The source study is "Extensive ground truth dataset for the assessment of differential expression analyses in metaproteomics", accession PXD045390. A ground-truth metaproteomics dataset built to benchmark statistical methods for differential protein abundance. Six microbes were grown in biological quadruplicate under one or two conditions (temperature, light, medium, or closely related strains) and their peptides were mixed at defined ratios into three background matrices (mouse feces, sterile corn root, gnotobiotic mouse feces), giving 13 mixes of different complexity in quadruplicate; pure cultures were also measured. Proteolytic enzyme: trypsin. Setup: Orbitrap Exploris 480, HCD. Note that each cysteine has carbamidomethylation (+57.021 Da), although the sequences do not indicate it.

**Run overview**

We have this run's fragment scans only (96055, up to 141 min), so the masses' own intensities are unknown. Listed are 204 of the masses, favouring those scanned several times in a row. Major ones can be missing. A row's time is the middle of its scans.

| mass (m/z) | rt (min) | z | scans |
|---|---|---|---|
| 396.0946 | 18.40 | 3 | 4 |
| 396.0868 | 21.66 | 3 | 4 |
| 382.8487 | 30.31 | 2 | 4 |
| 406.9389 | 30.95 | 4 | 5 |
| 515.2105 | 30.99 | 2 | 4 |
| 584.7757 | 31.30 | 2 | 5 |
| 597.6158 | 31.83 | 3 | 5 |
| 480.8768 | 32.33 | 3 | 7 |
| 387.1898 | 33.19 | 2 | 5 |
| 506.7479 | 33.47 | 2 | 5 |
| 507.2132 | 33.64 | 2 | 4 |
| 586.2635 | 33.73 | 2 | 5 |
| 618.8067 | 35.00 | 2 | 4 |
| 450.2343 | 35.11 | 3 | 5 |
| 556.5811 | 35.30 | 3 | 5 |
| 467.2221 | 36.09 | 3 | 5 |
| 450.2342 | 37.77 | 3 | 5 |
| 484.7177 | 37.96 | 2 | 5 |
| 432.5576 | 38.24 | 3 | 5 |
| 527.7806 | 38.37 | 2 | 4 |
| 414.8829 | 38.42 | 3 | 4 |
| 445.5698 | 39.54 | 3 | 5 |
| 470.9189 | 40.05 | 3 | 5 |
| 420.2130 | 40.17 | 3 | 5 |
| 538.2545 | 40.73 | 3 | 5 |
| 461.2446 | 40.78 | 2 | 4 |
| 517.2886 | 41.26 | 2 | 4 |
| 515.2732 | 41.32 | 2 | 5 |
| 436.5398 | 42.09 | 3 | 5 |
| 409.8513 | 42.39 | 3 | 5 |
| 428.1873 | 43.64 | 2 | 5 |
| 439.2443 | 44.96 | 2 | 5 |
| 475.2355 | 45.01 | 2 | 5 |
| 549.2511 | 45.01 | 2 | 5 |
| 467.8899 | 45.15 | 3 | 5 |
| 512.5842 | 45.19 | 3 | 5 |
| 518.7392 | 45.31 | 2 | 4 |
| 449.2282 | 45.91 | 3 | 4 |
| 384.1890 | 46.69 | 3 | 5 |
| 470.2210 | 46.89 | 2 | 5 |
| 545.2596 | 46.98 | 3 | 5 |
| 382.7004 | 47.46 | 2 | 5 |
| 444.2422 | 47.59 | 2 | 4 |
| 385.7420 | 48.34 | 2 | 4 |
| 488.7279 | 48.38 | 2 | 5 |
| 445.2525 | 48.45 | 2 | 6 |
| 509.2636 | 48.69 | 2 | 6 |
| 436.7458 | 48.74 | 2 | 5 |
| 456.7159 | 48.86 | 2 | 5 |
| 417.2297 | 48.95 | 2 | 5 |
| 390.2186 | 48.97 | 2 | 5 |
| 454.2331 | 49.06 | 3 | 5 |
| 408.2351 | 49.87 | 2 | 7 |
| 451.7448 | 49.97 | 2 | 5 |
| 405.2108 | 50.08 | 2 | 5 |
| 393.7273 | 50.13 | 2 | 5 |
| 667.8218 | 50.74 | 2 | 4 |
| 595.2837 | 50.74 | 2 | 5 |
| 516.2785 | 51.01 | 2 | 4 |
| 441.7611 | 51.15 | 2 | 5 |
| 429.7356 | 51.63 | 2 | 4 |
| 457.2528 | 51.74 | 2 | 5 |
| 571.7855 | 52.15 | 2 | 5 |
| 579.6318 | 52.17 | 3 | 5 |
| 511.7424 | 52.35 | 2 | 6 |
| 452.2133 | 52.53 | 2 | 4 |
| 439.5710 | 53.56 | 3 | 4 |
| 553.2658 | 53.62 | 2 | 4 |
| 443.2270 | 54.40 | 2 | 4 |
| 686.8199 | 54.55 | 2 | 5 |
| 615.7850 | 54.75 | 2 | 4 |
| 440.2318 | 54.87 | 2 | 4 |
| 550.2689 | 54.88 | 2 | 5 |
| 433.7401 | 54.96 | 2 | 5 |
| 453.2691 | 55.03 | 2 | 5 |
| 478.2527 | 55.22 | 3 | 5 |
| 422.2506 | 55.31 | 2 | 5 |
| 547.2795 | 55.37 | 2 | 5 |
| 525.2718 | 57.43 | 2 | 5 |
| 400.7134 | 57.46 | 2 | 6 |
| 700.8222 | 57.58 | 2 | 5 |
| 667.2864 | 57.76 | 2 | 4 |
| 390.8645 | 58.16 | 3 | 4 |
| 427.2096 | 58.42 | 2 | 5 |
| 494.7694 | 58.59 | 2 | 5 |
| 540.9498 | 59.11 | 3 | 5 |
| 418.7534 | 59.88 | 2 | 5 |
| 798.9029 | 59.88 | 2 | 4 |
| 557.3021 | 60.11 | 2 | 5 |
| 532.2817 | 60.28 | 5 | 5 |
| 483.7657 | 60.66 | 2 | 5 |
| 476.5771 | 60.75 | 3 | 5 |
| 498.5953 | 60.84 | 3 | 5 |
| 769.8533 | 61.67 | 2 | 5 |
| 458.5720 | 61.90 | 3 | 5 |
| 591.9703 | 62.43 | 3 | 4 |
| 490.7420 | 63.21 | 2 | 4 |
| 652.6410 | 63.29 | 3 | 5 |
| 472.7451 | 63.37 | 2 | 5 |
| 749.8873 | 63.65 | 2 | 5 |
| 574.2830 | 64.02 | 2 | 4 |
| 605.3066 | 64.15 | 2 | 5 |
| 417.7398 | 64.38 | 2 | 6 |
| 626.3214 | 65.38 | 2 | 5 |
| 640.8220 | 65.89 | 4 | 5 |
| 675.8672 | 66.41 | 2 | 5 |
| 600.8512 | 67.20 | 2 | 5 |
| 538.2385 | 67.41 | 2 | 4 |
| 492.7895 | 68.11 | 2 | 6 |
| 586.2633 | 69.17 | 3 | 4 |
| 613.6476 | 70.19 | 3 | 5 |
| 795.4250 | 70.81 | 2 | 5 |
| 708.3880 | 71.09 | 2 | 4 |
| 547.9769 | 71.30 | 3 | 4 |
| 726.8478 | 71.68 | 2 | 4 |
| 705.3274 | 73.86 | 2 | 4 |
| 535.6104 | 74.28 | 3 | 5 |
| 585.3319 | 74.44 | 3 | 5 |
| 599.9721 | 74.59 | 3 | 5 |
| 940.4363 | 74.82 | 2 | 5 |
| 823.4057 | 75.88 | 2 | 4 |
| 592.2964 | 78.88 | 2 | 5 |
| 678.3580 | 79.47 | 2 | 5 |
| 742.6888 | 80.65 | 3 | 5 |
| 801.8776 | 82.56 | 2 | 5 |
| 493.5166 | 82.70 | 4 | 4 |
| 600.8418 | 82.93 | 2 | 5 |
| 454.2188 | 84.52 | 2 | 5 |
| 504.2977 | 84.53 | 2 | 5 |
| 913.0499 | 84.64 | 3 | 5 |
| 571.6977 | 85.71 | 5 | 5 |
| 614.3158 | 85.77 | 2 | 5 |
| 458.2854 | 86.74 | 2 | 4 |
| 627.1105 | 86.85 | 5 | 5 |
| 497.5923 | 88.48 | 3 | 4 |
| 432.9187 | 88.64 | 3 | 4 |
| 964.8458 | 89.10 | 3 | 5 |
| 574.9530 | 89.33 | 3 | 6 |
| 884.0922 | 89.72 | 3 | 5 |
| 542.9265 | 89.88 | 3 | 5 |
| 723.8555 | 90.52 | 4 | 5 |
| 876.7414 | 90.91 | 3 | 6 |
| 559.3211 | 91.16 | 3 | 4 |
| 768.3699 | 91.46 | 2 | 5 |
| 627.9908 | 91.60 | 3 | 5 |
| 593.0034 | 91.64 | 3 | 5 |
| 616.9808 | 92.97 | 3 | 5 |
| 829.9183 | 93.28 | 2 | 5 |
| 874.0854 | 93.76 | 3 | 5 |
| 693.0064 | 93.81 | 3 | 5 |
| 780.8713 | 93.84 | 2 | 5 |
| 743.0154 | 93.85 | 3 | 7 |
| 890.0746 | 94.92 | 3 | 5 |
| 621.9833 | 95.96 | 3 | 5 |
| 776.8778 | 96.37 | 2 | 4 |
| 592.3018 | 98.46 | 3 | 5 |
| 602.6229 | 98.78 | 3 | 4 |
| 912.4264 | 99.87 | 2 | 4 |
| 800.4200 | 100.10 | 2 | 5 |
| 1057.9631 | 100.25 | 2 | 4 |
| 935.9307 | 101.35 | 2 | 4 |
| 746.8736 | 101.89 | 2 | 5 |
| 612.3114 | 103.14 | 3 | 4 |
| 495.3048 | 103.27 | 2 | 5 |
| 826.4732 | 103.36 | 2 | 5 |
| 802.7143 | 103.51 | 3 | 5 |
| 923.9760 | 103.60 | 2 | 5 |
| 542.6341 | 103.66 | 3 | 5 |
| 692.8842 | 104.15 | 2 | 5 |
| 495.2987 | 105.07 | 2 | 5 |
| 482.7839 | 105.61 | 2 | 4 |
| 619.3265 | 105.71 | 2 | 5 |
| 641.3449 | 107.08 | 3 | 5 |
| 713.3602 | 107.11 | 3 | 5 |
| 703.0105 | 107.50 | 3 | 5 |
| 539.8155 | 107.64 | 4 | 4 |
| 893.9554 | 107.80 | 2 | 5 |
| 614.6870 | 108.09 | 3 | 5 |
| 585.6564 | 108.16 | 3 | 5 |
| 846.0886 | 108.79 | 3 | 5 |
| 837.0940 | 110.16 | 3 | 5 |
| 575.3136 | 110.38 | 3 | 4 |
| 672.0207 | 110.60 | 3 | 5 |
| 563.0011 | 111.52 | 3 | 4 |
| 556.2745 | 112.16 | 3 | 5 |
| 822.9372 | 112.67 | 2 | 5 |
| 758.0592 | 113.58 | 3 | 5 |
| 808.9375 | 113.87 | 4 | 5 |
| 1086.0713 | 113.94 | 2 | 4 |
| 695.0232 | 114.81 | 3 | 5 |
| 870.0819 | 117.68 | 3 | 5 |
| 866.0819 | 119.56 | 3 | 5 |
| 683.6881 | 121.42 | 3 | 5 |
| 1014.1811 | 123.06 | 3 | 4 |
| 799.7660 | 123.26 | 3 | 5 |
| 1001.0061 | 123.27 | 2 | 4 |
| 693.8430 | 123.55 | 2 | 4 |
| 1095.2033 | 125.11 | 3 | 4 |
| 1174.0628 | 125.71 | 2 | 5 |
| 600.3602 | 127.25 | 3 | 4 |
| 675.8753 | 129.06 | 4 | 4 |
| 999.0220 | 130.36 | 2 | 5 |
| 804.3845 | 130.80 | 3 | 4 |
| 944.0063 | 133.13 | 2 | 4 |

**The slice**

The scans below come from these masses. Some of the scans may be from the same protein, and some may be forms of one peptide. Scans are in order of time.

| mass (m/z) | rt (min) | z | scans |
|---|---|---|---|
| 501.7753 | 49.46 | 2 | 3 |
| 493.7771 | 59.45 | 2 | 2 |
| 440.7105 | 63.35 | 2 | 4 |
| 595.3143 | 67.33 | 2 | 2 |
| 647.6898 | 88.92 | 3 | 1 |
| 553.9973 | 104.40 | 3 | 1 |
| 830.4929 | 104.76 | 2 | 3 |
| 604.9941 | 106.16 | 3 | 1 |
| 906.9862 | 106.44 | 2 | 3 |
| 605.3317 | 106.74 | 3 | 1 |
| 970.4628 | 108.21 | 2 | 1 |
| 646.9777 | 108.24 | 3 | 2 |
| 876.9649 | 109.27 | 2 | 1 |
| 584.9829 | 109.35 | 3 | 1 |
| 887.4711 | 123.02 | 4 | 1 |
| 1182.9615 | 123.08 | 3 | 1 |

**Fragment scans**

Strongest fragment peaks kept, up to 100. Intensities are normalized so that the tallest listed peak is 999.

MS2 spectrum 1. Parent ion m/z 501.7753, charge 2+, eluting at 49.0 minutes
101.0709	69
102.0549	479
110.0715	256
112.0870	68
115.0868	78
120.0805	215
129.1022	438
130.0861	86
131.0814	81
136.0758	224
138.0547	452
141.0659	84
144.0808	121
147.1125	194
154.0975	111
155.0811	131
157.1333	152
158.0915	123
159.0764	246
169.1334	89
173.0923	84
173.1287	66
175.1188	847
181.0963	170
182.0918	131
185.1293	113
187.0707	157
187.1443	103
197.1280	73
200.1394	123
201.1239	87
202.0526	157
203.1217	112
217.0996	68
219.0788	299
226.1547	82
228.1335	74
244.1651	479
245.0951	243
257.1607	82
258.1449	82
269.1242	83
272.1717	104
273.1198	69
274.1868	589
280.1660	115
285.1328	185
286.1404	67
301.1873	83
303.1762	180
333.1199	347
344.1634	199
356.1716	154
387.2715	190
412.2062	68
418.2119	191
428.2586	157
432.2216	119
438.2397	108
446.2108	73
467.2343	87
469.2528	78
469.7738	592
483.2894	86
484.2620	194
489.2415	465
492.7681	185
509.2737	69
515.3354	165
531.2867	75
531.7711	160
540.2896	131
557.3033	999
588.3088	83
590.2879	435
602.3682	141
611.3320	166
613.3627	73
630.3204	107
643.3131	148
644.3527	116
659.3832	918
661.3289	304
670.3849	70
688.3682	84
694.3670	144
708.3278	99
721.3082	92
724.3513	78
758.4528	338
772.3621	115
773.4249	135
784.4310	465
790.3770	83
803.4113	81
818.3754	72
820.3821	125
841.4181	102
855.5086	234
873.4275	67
Annotation:
y1 +R 175.1188
y2 +V 274.1868
y3 +L 387.2715
y5 +GA 515.3354
y6 +S 602.3682
y7 +G 659.3832
y8 +V 758.4528
y9 +P 855.5086
y9++ 428.2586
b2 +M[Oxidation]P 245.0951
b3 +V 344.1634
y1-NH3 158.0915
y2-NH3 257.1607
b2-CH4SO 181.0963
b3-CH4SO 280.1660
a2 217.0996
precursor-CH4SO++ 469.7738
precursor-H2O++ 492.7681
internal-GSGA 273.1198
immonium R-NH3 112.0870
Candidate sequences:
1. M[Oxidation]PVGSGALVR (almost certain)
Probably co-isolated: FHALAATEATGEGAR, 3+, precursor 501.25. Ions: b2 285.1328, y3 303.1762, b3 356.1716, y4 432.2216, b4 469.2528, y5 489.2415, b5 540.2896, y6 590.2879, b6 611.3320, y7 661.3289, b8 841.4181

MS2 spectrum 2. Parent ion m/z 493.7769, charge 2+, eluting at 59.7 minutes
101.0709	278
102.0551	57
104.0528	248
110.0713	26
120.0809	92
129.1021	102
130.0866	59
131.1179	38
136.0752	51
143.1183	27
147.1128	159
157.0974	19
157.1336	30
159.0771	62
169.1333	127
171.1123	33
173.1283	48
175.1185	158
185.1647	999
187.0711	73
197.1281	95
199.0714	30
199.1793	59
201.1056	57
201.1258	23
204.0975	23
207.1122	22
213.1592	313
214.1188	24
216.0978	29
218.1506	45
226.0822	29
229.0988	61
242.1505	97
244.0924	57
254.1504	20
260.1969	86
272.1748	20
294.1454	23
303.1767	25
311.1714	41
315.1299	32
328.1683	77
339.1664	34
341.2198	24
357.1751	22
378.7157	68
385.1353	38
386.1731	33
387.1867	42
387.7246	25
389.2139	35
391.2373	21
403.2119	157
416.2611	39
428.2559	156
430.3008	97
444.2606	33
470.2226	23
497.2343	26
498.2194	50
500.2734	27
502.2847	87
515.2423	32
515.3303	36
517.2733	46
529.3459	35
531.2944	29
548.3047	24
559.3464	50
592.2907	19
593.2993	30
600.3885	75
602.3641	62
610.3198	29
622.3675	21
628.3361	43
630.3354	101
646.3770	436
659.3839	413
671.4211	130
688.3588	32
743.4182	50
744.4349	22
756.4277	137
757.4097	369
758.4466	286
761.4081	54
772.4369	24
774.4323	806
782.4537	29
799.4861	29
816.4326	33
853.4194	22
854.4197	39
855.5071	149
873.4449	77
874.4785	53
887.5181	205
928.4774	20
Against scan 1, this peptide measures about 16.00 Da lighter. The peaks in common include that scan's y1, y5, y6, y7, y8, y9 and y9++. Shifted by that mass: that scan's b2 to 229.0988, b3 to 328.1683.
Annotation:
y1 +R 175.1185
y5 515.3303
y6 +S 602.3641
y7 +G 659.3839
y8 +V 758.4466
y9 +P 855.5071
y9++ 428.2559
b2 +MP 229.0988
b3 +V 328.1683
a2 201.1056
immonium M 104.0528
Candidate sequences:
1. MPVGSGALVR (almost certain)
Probably co-isolated: VLQSEGLIK, 2+, precursor 493.80. Ions: y1 147.1128, b2 213.1592, y2 260.1969, b3 341.2198, y4 430.3008, y5 559.3464, y6 646.3770, y7 774.4323, y8 887.5181

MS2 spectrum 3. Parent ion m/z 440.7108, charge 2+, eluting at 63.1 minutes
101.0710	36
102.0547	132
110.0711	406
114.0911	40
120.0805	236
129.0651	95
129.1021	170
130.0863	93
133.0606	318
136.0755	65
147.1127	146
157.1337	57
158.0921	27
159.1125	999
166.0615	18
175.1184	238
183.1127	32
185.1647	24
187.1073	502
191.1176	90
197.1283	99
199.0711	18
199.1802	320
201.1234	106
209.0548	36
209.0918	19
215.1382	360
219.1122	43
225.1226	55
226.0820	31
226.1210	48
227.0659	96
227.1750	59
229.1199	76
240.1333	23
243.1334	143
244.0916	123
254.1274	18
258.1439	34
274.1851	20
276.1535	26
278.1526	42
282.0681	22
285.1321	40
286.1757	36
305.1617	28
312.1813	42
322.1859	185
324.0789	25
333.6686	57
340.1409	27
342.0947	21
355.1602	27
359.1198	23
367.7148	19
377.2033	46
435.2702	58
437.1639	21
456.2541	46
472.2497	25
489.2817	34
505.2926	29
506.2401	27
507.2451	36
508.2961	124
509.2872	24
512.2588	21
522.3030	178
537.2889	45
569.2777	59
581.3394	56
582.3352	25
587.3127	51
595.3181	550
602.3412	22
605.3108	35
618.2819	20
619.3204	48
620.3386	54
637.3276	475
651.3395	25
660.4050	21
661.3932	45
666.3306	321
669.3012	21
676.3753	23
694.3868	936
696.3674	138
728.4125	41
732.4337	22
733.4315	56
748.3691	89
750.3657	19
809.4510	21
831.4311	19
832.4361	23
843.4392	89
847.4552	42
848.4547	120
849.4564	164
Annotation:
y1 +R 175.1184
y2 +F 322.1859
y3 +I 435.2702
y4 +S 522.3030
y5 +D 637.3276
b2 +DQ 244.0916
b3 +D 359.1198
y1-NH3 158.0921
y2-NH3 305.1617
y5-H2O 619.3204
b2-H2O 226.0820
b2-NH3 227.0659
b3-NH3 342.0947
immonium Q 101.0710
immonium F 120.0805
Candidate sequences:
1. DQDSIFR (highly likely)

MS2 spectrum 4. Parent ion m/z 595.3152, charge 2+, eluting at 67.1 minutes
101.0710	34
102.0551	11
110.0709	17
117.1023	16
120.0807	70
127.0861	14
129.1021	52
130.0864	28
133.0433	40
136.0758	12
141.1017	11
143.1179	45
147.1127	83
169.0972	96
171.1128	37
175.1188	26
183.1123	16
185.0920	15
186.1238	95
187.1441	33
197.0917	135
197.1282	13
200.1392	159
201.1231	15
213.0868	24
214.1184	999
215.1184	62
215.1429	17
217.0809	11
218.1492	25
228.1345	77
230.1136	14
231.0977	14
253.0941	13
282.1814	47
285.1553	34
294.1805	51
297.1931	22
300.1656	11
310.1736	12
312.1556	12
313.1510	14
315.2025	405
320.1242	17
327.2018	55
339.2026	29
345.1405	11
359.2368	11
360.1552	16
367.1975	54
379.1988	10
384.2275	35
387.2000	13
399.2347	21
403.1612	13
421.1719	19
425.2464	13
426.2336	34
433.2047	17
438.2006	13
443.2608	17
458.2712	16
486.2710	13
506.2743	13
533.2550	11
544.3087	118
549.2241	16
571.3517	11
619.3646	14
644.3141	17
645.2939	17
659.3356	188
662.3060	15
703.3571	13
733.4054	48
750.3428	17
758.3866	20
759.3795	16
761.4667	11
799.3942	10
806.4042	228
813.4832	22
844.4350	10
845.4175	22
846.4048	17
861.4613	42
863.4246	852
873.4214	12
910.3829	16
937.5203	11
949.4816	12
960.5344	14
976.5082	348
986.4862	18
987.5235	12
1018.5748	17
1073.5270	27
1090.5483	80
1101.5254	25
Annotation:
y1 +K 147.1127
y2 +A 218.1492
y3 +P 315.2025
y4 +Q 443.2608
y5 +T 544.3087
y6 +D 659.3356
y7 +F 806.4042
y8 +G 863.4246
y9 +I 976.5082
y10 +N 1090.5483
b2 +VN 214.1184
b3 +I 327.2018
b4 +G 384.2275
y1-H2O 129.1021
y1-NH3 130.0864
y2-H2O 200.1392
y2-NH3 201.1231
y3-H2O 297.1931
y4-NH3 426.2336
y8-H2O 845.4175
y8-NH3 846.4048
y10-NH3 1073.5270
b2-NH3 197.0917
b3-NH3 310.1736
b4-NH3 367.1975
a2 186.1238
internal-PA-CO 141.1017
internal-IG-CO 143.1179
internal-PA 169.0972
internal-IG 171.1128
internal-DT 217.0809
internal-NI 228.1345
internal-TQ 230.1136
internal-NIG 285.1553
internal-GFD 320.1242
internal-DTQ 345.1405
internal-GFDT 421.1719
internal-IGFD 433.2047
immonium Q 101.0710
immonium F 120.0807
Candidate sequences:
1. VNIGFDTQPAK (almost certain)
Probably co-isolated: ETVQNLM[Oxidation]ALR, 2+, precursor 595.81. Ions: y1 175.1188, b2 231.0977, y3 359.2368, y4 506.2743, y6 733.4054, y7 861.4613, y8 960.5344

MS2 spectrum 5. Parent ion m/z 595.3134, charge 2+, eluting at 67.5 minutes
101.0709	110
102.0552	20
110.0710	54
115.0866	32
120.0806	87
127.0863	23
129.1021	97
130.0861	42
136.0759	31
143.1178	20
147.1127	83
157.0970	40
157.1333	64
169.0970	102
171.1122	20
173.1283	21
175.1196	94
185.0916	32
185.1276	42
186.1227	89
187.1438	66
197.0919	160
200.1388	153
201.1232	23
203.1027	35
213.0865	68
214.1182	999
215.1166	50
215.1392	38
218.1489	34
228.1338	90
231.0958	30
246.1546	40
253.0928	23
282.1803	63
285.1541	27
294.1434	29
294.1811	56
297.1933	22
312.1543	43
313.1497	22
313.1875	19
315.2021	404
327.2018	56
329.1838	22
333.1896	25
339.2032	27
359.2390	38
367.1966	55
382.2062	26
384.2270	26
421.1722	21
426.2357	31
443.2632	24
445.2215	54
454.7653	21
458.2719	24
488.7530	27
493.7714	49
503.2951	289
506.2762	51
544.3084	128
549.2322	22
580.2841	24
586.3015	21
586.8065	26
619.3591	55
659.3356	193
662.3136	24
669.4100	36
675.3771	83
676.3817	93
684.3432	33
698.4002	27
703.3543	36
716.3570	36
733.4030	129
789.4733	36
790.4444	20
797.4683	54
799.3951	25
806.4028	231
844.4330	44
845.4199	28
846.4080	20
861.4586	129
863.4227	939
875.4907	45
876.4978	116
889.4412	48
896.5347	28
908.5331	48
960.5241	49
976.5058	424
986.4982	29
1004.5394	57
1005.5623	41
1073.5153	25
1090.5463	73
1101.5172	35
The same precursor as scan 4 and at about the same time. Recurring here: scan 4's y3, y4, y5, y6, y7, y8, y9 and y10.
Annotation:
y1 +K 147.1127
y2 +A 218.1489
y3 +P 315.2021
y4 +Q 443.2632
y5 +T 544.3084
y6 +D 659.3356
y7 +F 806.4028
y8 +G 863.4227
y9 +I 976.5058
y9++ 488.7530
y10 +N 1090.5463
b2 +VN 214.1182
b3 +I 327.2018
b4 +G 384.2270
y1-H2O 129.1021
y1-NH3 130.0861
y2-H2O 200.1388
y2-NH3 201.1232
y3-H2O 297.1933
y4-NH3 426.2357
y8-H2O 845.4199
y10-NH3 1073.5153
b2-NH3 197.0919
b4-NH3 367.1966
a2 186.1227
precursor-H2O++ 586.3015
precursor-NH3++ 586.8065
internal-IG-CO 143.1178
internal-PA 169.0970
internal-IG 171.1122
internal-NI 228.1338
internal-NIG 285.1541
internal-GFDT 421.1722
immonium Q 101.0709
immonium F 120.0806
Candidate sequences:
1. VNIGFDTQPAK (almost certain)
Probably co-isolated: ETVQNLM[Oxidation]ALR, 2+, precursor 595.81. Ions: y1 175.1196, b2 231.0958, y3 359.2390, y4 506.2762, y5 619.3591, y6 733.4030, y7 861.4586, y8 960.5241

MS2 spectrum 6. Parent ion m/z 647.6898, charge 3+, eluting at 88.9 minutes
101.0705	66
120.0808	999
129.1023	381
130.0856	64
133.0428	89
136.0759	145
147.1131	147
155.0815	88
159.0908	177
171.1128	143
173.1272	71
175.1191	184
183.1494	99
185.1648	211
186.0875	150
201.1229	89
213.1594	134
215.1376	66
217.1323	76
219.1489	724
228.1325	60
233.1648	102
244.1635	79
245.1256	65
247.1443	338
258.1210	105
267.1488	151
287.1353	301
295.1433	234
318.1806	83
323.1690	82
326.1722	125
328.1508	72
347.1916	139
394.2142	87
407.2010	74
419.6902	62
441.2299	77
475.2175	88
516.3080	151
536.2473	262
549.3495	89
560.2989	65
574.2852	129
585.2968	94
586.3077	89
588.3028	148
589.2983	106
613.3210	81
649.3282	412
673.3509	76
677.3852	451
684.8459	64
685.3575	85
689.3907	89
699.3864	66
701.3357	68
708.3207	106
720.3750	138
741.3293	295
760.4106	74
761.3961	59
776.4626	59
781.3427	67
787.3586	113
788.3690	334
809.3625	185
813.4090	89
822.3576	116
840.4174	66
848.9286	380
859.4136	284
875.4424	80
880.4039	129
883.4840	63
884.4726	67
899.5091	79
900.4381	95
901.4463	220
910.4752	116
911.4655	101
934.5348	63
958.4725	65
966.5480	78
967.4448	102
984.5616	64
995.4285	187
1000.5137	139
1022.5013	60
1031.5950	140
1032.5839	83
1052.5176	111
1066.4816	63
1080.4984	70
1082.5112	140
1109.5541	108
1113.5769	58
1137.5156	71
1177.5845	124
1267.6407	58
Annotation:
y1 +K 147.1131
y4 +VFR 549.3495
y6 +QV 776.4626
y8 +GT 934.5348
y9 +P 1031.5950
y9++ 516.3080
y13++ 677.3852
b2 +FP 245.1256
b4 +TE 475.2175
b5 +I 588.3028
b6 +P 685.3575
b9 +PGA 910.4752
y1-H2O 129.1023
y1-NH3 130.0856
a2 217.1323
a3 318.1806
internal-GTQ 287.1353
internal-PPGA 323.1690
internal-PTE 328.1508
immonium Q 101.0705
immonium F 120.0808
Candidate sequences:
1. FPTEIPPGAPGTQVVFRK (almost certain)
Probably co-isolated: FFVLSDSPPER, 2+, precursor 647.33. Ions: y1 175.1191, b2 295.1433, b3 394.2142, y5 585.2968, y7 787.3586, y8 900.4381

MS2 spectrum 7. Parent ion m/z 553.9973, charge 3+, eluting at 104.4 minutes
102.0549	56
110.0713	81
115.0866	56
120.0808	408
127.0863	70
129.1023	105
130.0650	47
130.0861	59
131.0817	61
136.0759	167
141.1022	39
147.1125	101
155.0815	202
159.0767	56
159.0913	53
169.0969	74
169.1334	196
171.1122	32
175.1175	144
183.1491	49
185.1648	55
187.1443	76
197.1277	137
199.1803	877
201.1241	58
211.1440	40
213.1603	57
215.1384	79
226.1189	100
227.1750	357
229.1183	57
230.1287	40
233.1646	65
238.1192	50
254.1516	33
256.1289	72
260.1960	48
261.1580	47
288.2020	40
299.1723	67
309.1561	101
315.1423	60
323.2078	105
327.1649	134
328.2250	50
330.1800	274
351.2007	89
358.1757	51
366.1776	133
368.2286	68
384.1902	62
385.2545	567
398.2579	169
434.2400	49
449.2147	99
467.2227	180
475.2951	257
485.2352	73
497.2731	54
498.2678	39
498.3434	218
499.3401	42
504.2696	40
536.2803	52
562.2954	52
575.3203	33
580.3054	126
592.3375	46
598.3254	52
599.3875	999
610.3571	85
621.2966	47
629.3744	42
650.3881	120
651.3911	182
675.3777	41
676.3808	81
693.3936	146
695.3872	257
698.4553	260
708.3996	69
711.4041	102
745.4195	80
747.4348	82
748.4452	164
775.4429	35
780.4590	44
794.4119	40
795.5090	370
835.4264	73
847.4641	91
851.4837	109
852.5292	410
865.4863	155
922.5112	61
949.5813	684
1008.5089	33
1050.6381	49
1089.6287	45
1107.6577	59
Annotation:
y1 +R 175.1175
y2 +I 288.2020
y3 +P 385.2545
y4 +L 498.3434
y5 +T 599.3875
y6 +V 698.4553
y7 +P 795.5090
y7++ 398.2579
y8 +G 852.5292
y9 +P 949.5813
y9++ 475.2951
y10 +T 1050.6381
y11 +G 1107.6577
b2 +LI 227.1750
b3 +T 328.2250
b7 610.3571
b8 +T 711.4041
b10 +PG 865.4863
y3-NH3 368.2286
y11-H2O 1089.6287
y13-H2O++ 629.3744
y15-H2O++ 708.3996
b7-H2O 592.3375
b8-H2O 693.3936
b10-H2O 847.4641
a2 199.1803
internal-GP-CO 127.0863
internal-TG-CO 131.0817
internal-PA-CO 141.1022
internal-GP 155.0815
internal-TG 159.0767
internal-PA 169.0969
internal-PV-CO 169.1334
internal-LP-CO 183.1491
internal-IT-CO 187.1443
internal-PV 197.1277
internal-VT 201.1241
internal-LP 211.1440
internal-IT 215.1384
internal-GPA 226.1189
internal-TGP-H2O 238.1192
internal-GPV 254.1516
internal-TGP 256.1289
internal-TGPA 327.1649
internal-PGPV 351.2007
Candidate sequences:
1. LITGPAGTPGPVTLPIR (almost certain)

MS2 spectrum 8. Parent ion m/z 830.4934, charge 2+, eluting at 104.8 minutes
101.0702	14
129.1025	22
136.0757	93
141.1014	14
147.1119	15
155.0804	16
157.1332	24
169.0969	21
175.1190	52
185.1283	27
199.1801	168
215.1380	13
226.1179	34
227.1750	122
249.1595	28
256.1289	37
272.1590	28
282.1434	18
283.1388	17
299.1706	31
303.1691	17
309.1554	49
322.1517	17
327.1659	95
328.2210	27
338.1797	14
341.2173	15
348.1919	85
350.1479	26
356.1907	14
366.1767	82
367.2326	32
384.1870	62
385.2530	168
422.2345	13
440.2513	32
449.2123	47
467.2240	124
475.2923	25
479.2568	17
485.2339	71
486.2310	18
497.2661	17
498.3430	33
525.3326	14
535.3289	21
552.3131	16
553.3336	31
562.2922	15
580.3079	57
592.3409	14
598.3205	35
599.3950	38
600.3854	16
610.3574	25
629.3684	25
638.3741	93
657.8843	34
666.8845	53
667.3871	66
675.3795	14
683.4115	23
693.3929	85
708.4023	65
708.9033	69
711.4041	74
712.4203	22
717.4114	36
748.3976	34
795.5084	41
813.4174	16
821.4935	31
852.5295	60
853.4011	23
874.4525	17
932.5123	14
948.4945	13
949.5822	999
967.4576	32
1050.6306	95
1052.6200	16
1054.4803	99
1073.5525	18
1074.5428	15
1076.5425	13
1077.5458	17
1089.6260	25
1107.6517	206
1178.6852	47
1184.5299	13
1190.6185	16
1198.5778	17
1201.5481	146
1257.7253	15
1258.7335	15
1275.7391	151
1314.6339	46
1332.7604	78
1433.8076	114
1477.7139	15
Same neutral mass as scan 7, at another charge and at about the same time. Recurring here: scan 7's y3, y4, y7, y8, y9, y9++, y10 and y11.
Annotation:
y1 +R 175.1190
y3 +PI 385.2530
y4 +L 498.3430
y7 +PVT 795.5084
y8 +G 852.5295
y9 +P 949.5822
y9++ 475.2923
y10 +T 1050.6306
y11 +G 1107.6517
y12 +A 1178.6852
y13++ +P 638.3741
y14 +G 1332.7604
y14++ 666.8845
y15 +T 1433.8076
y15++ 717.4114
b2 +LI 227.1750
b3 +T 328.2210
b6 +GPA 553.3336
b7 +G 610.3574
b8 +T 711.4041
b14 1275.7391
y13-H2O++ 629.3684
y14-H2O++ 657.8843
y15-H2O++ 708.4023
b4-H2O 367.2326
b6-H2O 535.3289
b7-H2O 592.3409
b8-H2O 693.3929
b14-H2O 1257.7253
a2 199.1801
a8 683.4115
precursor-H2O++ 821.4935
internal-PA-CO 141.1014
internal-GP 155.0804
internal-PA 169.0969
internal-IT 215.1380
internal-GPA 226.1179
internal-TGP 256.1289
internal-ITG 272.1590
internal-GPAG 283.1388
internal-TGPA 327.1659
y14++ M+1 667.3871
y15-H2O++ M+1 708.9033
b14-H2O M+1 1258.7335
Candidate sequences:
1. LITGPAGTPGPVTLPIR (almost certain)
Probably co-isolated: ALYIFSNGEDTLYR, 2+, precursor 831.41. Ions: b2 185.1283, y2 338.1797, b3 348.1919, y4 552.3131, y7 853.4011, y9 1054.4803, y10 1201.5481, y11 1314.6339

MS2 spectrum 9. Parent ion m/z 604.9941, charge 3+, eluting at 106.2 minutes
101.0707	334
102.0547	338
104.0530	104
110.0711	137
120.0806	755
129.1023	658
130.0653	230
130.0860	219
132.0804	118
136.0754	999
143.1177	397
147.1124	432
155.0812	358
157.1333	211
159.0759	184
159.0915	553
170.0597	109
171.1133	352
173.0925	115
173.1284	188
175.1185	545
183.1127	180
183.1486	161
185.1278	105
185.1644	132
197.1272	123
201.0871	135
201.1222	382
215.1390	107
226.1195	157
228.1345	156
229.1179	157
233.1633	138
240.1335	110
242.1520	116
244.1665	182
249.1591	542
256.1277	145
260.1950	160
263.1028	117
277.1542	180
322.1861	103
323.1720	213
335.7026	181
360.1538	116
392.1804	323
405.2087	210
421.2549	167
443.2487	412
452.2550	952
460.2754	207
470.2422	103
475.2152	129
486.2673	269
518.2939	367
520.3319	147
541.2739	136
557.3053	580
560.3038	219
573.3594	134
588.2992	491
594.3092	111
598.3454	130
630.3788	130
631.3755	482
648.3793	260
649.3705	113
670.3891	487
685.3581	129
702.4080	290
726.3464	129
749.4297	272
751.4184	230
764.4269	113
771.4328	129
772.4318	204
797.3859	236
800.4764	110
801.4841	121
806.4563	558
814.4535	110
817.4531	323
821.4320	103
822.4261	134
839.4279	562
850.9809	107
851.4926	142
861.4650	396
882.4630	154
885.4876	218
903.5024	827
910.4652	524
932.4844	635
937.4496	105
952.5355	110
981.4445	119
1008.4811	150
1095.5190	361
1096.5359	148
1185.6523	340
Against scan 6, the neutral mass is about 128.09 Da lighter. Recurring here: that scan's b4, b5, b6 and b9. Shifted by that mass, divided by the ion's charge: that scan's y4 to 421.2549 (y3 here), y6 to 648.3793 (y5 here), y8 to 806.4563 (y7 here), y9 to 903.5024 (y8 here), y9++ to 452.2550 (y8++ here).
Annotation:
y1 +R 175.1185
y2 +F 322.1861
y3 +V 421.2549
y5 +QV 648.3793
y6 +T 749.4297
y7 +G 806.4563
y8 +P 903.5024
y8++ 452.2550
b4 475.2152
b5 +I 588.2992
b6 +P 685.3581
b8 +PG 839.4279
b9 +A 910.4652
y8-H2O 885.4876
y8-H2O++ 443.2487
a5 560.3038
internal-PGA 226.1195
internal-PGT 256.1277
internal-PPGA 323.1720
immonium Q 101.0707
immonium E 102.0547
immonium F 120.0806
Candidate sequences:
1. FPTEIPPGAPGTQVVFR (almost certain)
Probably co-isolated: LYDFLAPVDR, 2+, precursor 604.82. Ions: b2 277.1542, b3 392.1804, y4 486.2673, y5 557.3053, y6 670.3891, y7 817.4531, y8 932.4844

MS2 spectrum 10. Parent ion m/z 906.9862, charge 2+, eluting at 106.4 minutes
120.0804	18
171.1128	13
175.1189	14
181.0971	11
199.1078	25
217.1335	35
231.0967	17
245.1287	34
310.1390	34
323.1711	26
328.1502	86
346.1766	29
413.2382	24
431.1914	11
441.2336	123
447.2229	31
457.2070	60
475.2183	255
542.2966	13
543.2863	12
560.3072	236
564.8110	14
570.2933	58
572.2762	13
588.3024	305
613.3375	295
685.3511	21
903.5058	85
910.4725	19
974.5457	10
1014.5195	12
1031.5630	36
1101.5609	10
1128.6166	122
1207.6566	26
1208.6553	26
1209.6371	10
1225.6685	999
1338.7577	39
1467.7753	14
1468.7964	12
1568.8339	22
Same neutral mass as scan 9, in a different charge state and at about the same time. Recurring here: that scan's b4, b5, b6, b9, y1 and y8.
Annotation:
y1 +R 175.1189
y8 903.5058
y9 +A 974.5457
y10 +G 1031.5630
y11 +P 1128.6166
y11++ 564.8110
y12 +P 1225.6685
y12++ 613.3375
y13 +I 1338.7577
y15 +TE 1568.8339
b2 +FP 245.1287
b3 +T 346.1766
b4 +E 475.2183
b5 +I 588.3024
b6 +P 685.3511
b9 +PGA 910.4725
y12-H2O 1207.6566
b4-H2O 457.2070
b5-H2O 570.2933
a2 217.1335
a4 447.2229
a5 560.3072
internal-PT-CO 171.1128
internal-PT-H2O 181.0971
internal-PT 199.1078
internal-TE 231.0967
internal-PTE-H2O 310.1390
internal-PPGA 323.1711
internal-PTE 328.1502
internal-PTEI 441.2336
immonium F 120.0804
y12-H2O M+1 1208.6553
Candidate sequences:
1. FPTEIPPGAPGTQVVFR (almost certain)

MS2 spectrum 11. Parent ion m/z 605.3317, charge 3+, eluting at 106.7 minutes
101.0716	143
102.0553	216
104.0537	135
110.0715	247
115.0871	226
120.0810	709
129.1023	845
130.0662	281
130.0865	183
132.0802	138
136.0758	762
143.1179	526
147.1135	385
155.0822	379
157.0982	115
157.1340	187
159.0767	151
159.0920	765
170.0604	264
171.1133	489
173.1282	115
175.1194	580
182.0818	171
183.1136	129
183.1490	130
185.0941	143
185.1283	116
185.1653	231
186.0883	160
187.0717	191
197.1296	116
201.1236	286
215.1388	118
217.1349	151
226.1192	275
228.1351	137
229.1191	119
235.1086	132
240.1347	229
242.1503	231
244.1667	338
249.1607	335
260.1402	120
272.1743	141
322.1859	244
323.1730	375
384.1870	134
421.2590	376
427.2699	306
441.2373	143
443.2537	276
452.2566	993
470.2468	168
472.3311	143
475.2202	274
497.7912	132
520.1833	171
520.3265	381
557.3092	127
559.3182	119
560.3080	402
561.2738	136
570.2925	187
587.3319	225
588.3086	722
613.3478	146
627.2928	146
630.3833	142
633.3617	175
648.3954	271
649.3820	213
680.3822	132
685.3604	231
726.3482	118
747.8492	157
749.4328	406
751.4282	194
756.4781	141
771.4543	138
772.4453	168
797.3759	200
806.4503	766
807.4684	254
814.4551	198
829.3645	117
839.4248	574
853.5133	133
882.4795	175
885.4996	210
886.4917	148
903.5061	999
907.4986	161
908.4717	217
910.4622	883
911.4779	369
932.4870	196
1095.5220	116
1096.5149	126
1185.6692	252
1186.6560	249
Annotation:
y1 +R 175.1194
y2 +F 322.1859
y3 +V 421.2590
y4 +V 520.3265
y5 +Q 648.3954
y6 +T 749.4328
y7 +G 806.4503
y8 +P 903.5061
y8++ 452.2566
y12++ 613.3478
b4 475.2202
b5 +I 588.3086
b6 +P 685.3604
b8 +PG 839.4248
b9 +A 910.4622
y8-H2O 885.4996
y8-NH3 886.4917
y8-H2O++ 443.2537
b5-H2O 570.2925
a2 217.1349
a5 560.3080
a9 882.4795
internal-PGA 226.1192
internal-PPGA 323.1730
internal-PGTQ 384.1870
internal-PTEI 441.2373
immonium Q 101.0716
immonium E 102.0553
immonium F 120.0810
Candidate sequences:
1. FPTEIPPGAPGTQVVFR isolated at M+1 (almost certain)

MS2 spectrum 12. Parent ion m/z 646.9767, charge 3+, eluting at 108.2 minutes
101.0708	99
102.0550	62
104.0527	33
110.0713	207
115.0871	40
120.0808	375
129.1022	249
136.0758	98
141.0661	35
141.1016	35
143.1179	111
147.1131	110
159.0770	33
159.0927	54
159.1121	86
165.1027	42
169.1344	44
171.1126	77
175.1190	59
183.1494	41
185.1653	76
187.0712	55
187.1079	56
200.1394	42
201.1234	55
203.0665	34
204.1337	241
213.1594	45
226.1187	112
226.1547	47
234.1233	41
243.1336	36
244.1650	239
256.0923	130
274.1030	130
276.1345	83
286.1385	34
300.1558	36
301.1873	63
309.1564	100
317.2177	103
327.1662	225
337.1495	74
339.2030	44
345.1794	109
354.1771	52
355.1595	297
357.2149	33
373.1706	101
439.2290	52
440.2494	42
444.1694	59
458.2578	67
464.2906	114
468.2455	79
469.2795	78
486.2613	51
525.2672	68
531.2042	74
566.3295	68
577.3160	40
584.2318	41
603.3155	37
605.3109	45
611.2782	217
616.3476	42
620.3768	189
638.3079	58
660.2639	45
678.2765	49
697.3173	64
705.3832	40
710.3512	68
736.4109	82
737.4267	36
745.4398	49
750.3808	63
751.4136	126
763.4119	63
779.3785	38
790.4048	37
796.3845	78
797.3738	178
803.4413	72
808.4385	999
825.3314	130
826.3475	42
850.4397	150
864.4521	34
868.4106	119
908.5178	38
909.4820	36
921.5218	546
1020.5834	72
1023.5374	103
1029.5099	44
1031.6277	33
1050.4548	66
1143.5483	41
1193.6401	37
Annotation:
y1 +R 175.1190
y3 +YT 439.2290
y5 +GD 611.2782
y6 +V 710.3512
y7 +S 797.3738
y8 +A 868.4106
y10 +FQ 1143.5483
b5 584.2318
b6 +I 697.3173
b7 +V 796.3845
y7-H2O 779.3785
a2 203.0665
immonium Q 101.0708
immonium F 120.0808
immonium Y 136.0758
Candidate sequences:
1. DDPQQIVFQASVGDYTR (almost certain)
Probably co-isolated: EGSVLGMGVFIGK, 2+, precursor 647.35. Ions: y1 147.1131, b2 187.0712, y2 204.1337, b3 274.1030, y3 317.2177, b4 373.1706, y4 464.2906, y6 620.3768, y7 751.4136, y8 808.4385, y9 921.5218

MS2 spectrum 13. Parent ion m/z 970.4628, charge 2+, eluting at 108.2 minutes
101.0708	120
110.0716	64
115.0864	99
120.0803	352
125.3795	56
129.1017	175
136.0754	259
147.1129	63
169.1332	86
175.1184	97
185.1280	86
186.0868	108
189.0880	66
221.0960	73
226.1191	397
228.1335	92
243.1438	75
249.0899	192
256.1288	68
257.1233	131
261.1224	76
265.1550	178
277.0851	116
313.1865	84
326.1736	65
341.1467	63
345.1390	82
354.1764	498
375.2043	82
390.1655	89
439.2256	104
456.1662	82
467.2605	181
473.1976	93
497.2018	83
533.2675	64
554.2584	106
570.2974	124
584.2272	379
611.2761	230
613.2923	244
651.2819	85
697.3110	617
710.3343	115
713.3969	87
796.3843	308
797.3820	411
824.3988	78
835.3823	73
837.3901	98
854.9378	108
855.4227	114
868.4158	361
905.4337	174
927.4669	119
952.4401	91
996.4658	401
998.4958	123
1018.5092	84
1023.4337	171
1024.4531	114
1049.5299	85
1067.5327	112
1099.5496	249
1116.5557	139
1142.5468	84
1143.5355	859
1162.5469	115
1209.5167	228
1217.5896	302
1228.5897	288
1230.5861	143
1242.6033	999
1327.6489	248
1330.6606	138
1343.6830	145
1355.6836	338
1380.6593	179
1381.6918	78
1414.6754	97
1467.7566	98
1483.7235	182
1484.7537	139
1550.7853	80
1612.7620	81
Annotation:
y1 +R 175.1184
y3 +YT 439.2256
y4 +D 554.2584
y5 +G 611.2761
y6 +V 710.3343
y7 +S 797.3820
y8 +A 868.4158
y9 +Q 996.4658
y10 +F 1143.5355
y11 +V 1242.6033
y12 +I 1355.6836
y13 +Q 1483.7235
y15++ +PQ 854.9378
b4 456.1662
b5 +Q 584.2272
b6 +I 697.3110
b7 +V 796.3843
b10 +FQA 1142.5468
y11-NH3++ 613.2923
internal-PQ 226.1191
internal-QQ 257.1233
internal-PQQ 354.1764
internal-PQQI 467.2605
internal-PQQIVF 713.3969
immonium Q 101.0708
immonium F 120.0803
immonium Y 136.0754
Candidate sequences:
1. DDPQQIVFQASVGDYTR isolated at M+1 (almost certain)

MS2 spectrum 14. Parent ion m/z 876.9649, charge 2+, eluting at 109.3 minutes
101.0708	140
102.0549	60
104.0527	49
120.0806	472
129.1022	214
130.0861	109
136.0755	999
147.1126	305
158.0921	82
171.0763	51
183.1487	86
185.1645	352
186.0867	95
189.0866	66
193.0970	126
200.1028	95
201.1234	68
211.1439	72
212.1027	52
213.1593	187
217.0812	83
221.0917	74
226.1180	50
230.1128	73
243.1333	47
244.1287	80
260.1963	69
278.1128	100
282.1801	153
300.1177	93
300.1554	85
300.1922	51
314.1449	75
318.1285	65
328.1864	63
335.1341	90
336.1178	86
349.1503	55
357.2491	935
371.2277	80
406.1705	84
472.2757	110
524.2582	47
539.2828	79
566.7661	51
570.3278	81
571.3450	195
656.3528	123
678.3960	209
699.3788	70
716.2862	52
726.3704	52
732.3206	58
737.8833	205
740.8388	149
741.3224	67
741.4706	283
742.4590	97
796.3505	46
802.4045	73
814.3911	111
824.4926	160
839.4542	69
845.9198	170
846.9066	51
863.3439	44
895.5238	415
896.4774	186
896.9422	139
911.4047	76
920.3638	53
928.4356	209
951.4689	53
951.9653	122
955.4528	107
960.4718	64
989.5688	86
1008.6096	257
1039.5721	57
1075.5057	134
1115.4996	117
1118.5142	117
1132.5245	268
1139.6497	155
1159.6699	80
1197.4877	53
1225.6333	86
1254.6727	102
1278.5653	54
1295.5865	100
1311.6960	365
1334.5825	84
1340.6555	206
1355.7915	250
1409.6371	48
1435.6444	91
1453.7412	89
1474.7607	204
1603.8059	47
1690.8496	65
Annotation:
y1 +K 147.1126
y6 726.3704
y7 +L 839.4542
y9 +TV 1039.5721
y11 +GE 1225.6333
y12 +D 1340.6555
y13 +I 1453.7412
b2 +IS 201.1234
b3 +V 300.1922
y1-H2O 129.1022
y1-NH3 130.0861
b3-H2O 282.1801
b9-H2O 896.4774
immonium E 102.0549
immonium Y 136.0755
Candidate sequences:
1. ISVIDGETVLYSEVTK (more likely than not)
2. ISVLDGETVLYSEVTK (less likely)
Probably co-isolated: LEGVPVGISSGAALTAAIK, 2+, precursor 877.51. Ions: b2 243.1333, y2 260.1963, b3 300.1554, y11 989.5688, y13 1159.6699, y15 1355.7915

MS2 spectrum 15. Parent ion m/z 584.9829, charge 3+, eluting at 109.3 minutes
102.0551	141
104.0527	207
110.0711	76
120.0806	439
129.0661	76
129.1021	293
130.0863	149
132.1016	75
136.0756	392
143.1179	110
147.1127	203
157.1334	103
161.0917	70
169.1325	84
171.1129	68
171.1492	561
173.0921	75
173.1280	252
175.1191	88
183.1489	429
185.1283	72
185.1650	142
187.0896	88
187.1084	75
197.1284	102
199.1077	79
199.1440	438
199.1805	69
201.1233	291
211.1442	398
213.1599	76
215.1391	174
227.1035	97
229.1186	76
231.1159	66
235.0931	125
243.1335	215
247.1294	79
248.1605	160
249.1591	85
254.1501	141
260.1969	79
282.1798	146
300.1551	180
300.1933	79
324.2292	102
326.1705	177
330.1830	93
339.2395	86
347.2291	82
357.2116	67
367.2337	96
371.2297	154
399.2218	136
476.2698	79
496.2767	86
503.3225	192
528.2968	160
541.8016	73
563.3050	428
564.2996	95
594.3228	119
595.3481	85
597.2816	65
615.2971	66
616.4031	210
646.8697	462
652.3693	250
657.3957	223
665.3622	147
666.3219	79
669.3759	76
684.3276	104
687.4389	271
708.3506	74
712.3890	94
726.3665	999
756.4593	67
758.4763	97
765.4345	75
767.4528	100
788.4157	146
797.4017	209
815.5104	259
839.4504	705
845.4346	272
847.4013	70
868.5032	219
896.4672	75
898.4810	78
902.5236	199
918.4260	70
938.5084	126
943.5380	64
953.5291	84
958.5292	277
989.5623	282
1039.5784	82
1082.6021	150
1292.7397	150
Annotation:
y1 +K 147.1127
y2 +T 248.1605
y3 +V 347.2291
y4 +E 476.2698
y5 +S 563.3050
y6 +Y 726.3665
y7 +L 839.4504
y8 +V 938.5084
y9 +T 1039.5784
b2 +IS 201.1233
b3 +V 300.1933
b5 +ID 528.2968
y1-H2O 129.1021
y1-NH3 130.0863
y6-H2O 708.3506
b3-H2O 282.1798
b8-H2O 797.4017
b9-H2O 896.4672
a2 173.1280
immonium E 102.0551
immonium Y 136.0756
Candidate sequences:
1. ISVIDGETVLYSEVTK (more likely than not)
2. ISVLDGETVLYSEVTK (less likely)
Probably co-isolated: LEGVPVGISSGAALTAAIK, 3+, precursor 585.34. Ions: b2 243.1335, y2 260.1969, b3 300.1551, b4 399.2218, b5 496.2767, y5 503.3225, b6 595.3481, y6 616.4031, b7 652.3693, y7 687.4389, y8 758.4763, y11 989.5623

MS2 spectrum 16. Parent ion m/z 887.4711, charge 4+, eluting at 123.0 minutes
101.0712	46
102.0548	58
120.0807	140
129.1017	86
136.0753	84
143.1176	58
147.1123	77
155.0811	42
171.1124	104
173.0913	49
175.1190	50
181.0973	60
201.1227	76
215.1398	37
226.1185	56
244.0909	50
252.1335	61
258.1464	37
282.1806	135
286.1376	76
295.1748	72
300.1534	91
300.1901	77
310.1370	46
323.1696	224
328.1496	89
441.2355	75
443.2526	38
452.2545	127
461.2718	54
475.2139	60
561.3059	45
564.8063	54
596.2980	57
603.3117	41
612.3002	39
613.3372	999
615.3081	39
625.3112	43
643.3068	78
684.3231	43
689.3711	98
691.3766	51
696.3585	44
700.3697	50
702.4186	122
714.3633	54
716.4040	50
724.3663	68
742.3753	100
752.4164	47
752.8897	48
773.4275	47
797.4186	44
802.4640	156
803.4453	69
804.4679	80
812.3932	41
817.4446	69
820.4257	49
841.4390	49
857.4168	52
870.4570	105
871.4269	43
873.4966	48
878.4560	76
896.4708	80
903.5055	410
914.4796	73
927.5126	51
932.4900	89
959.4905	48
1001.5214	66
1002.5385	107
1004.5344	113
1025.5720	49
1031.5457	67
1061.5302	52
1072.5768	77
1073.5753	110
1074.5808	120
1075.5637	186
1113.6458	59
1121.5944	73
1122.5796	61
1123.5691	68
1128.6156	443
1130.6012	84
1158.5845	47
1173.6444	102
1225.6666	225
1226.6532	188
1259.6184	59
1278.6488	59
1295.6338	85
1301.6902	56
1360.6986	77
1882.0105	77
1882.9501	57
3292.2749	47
Against scan 9, this peptide measures about 1733.89 Da heavier. The peaks in common include scan 9's y1, y8 and y8++.
Annotation:
y1 +R 175.1190
y8 903.5055
y8++ 452.2545
y10 +GA 1031.5457
y11 +P 1128.6156
y11++ 564.8063
y12 +P 1225.6666
y12++ 613.3372
y24+++ 878.4560
b2 +IS 201.1227
b3 +V 300.1901
b7 714.3633
b9 +TV 914.4796
y8-H2O++ 443.2526
b3-H2O 282.1806
b7-H2O 696.3585
b9-H2O 896.4708
b17-H2O++ 932.4900
b24-NH3++ 1278.6488
internal-PGA 226.1185
internal-PPG 252.1335
internal-IDG 286.1376
internal-PTE-H2O 310.1370
internal-PPGA 323.1696
internal-PTE 328.1496
internal-PTEI 441.2355
internal-FPTE 475.2139
immonium Q 101.0712
immonium E 102.0548
immonium F 120.0807
immonium Y 136.0753
Candidate sequences:
1. ISVIDGETVLYSEVTKFPTEIPPGAPGTQVVFR (highly likely)

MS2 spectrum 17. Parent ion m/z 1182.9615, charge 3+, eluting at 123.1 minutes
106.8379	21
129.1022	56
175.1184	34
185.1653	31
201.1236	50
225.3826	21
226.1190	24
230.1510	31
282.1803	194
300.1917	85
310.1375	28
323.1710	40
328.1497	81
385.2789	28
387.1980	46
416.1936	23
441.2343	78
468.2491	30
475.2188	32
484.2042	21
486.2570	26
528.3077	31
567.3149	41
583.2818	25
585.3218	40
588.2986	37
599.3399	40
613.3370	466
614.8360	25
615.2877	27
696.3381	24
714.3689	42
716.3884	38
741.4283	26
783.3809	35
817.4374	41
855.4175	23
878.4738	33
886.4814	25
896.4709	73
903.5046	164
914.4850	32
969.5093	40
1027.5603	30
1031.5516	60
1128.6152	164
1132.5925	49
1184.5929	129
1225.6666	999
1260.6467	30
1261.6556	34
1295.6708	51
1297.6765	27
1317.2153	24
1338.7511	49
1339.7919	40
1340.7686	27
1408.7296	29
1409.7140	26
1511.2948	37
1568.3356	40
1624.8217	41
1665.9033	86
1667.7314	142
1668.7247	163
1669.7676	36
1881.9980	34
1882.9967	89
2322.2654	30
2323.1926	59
Same neutral mass as scan 16, at another charge and at about the same time. Shared peaks include scan 16's b7, b9, y1, y8, y10, y11, y12 and y12++.
Annotation:
y1 +R 175.1184
y8 903.5046
y10 +GA 1031.5516
y11 +P 1128.6152
y12 +P 1225.6666
y12++ 613.3370
y13 +I 1338.7511
y16 +PTE 1665.9033
y23++ 1260.6467
y24++ +L 1317.2153
b2 +IS 201.1236
b3 +V 300.1917
b5 +ID 528.3077
b6 +G 585.3218
b7 +E 714.3689
b9 +TV 914.4850
b10 +L 1027.5603
b17 1881.9980
y8-NH3 886.4814
y26-NH3++ 1408.7296
b3-H2O 282.1803
b6-H2O 567.3149
b9-H2O 896.4709
internal-PGA 226.1190
internal-TK 230.1510
internal-PTE-H2O 310.1375
internal-PPGA 323.1710
internal-PTE 328.1497
internal-PTEI 441.2343
internal-FPTE 475.2188
Candidate sequences:
1. ISVIDGETVLYSEVTKFPTEIPPGAPGTQVVFR (highly likely)

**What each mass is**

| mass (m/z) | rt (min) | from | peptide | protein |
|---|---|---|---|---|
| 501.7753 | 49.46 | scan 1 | M[Oxidation]PVGSGALVR | Lipoprotein (Q1MKE5) |
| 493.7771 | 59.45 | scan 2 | MPVGSGALVR | Lipoprotein (Q1MKE5) |
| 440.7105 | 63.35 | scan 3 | DQDSIFR | Lipoprotein (Q1MKE5) |
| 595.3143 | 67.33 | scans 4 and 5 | VNIGFDTQPAK | Lipoprotein (Q1MKE5) |
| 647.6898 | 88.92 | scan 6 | FPTEIPPGAPGTQVVFRK | Lipoprotein (Q1MKE5) |
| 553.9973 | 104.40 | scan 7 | LITGPAGTPGPVTLPIR | Lipoprotein (Q1MKE5) |
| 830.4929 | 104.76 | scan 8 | LITGPAGTPGPVTLPIR | Lipoprotein (Q1MKE5) |
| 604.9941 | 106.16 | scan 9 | FPTEIPPGAPGTQVVFR | Lipoprotein (Q1MKE5) |
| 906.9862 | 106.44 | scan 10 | FPTEIPPGAPGTQVVFR | Lipoprotein (Q1MKE5) |
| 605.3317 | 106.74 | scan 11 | FPTEIPPGAPGTQVVFR isolated at M+1 | Lipoprotein (Q1MKE5) |
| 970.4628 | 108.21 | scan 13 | DDPQQIVFQASVGDYTR isolated at M+1 | Lipoprotein (Q1MKE5) |
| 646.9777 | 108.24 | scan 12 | DDPQQIVFQASVGDYTR | Lipoprotein (Q1MKE5) |
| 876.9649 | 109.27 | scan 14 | ISVIDGETVLYSEVTK (I or L uncertain) | Lipoprotein (Q1MKE5) |
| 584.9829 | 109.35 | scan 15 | ISVIDGETVLYSEVTK (I or L uncertain) | Lipoprotein (Q1MKE5) |
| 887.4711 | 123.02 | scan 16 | ISVIDGETVLYSEVTKFPTEIPPGAPGTQVVFR | Lipoprotein (Q1MKE5) |
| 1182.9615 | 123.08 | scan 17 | ISVIDGETVLYSEVTKFPTEIPPGAPGTQVVFR | Lipoprotein (Q1MKE5) |

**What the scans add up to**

- Scans 1, 2, 3, 4, 5, 6, 7, 8, 9, 10, 11, 12, 13, 14, 15, 16 and 17: 9 peptides of Lipoprotein (RL1063, Q1MKE5, Rhizobium johnstonii). These scans cover residues 86-92, 100-116, 135-185 and 190-210 of its 215 residues.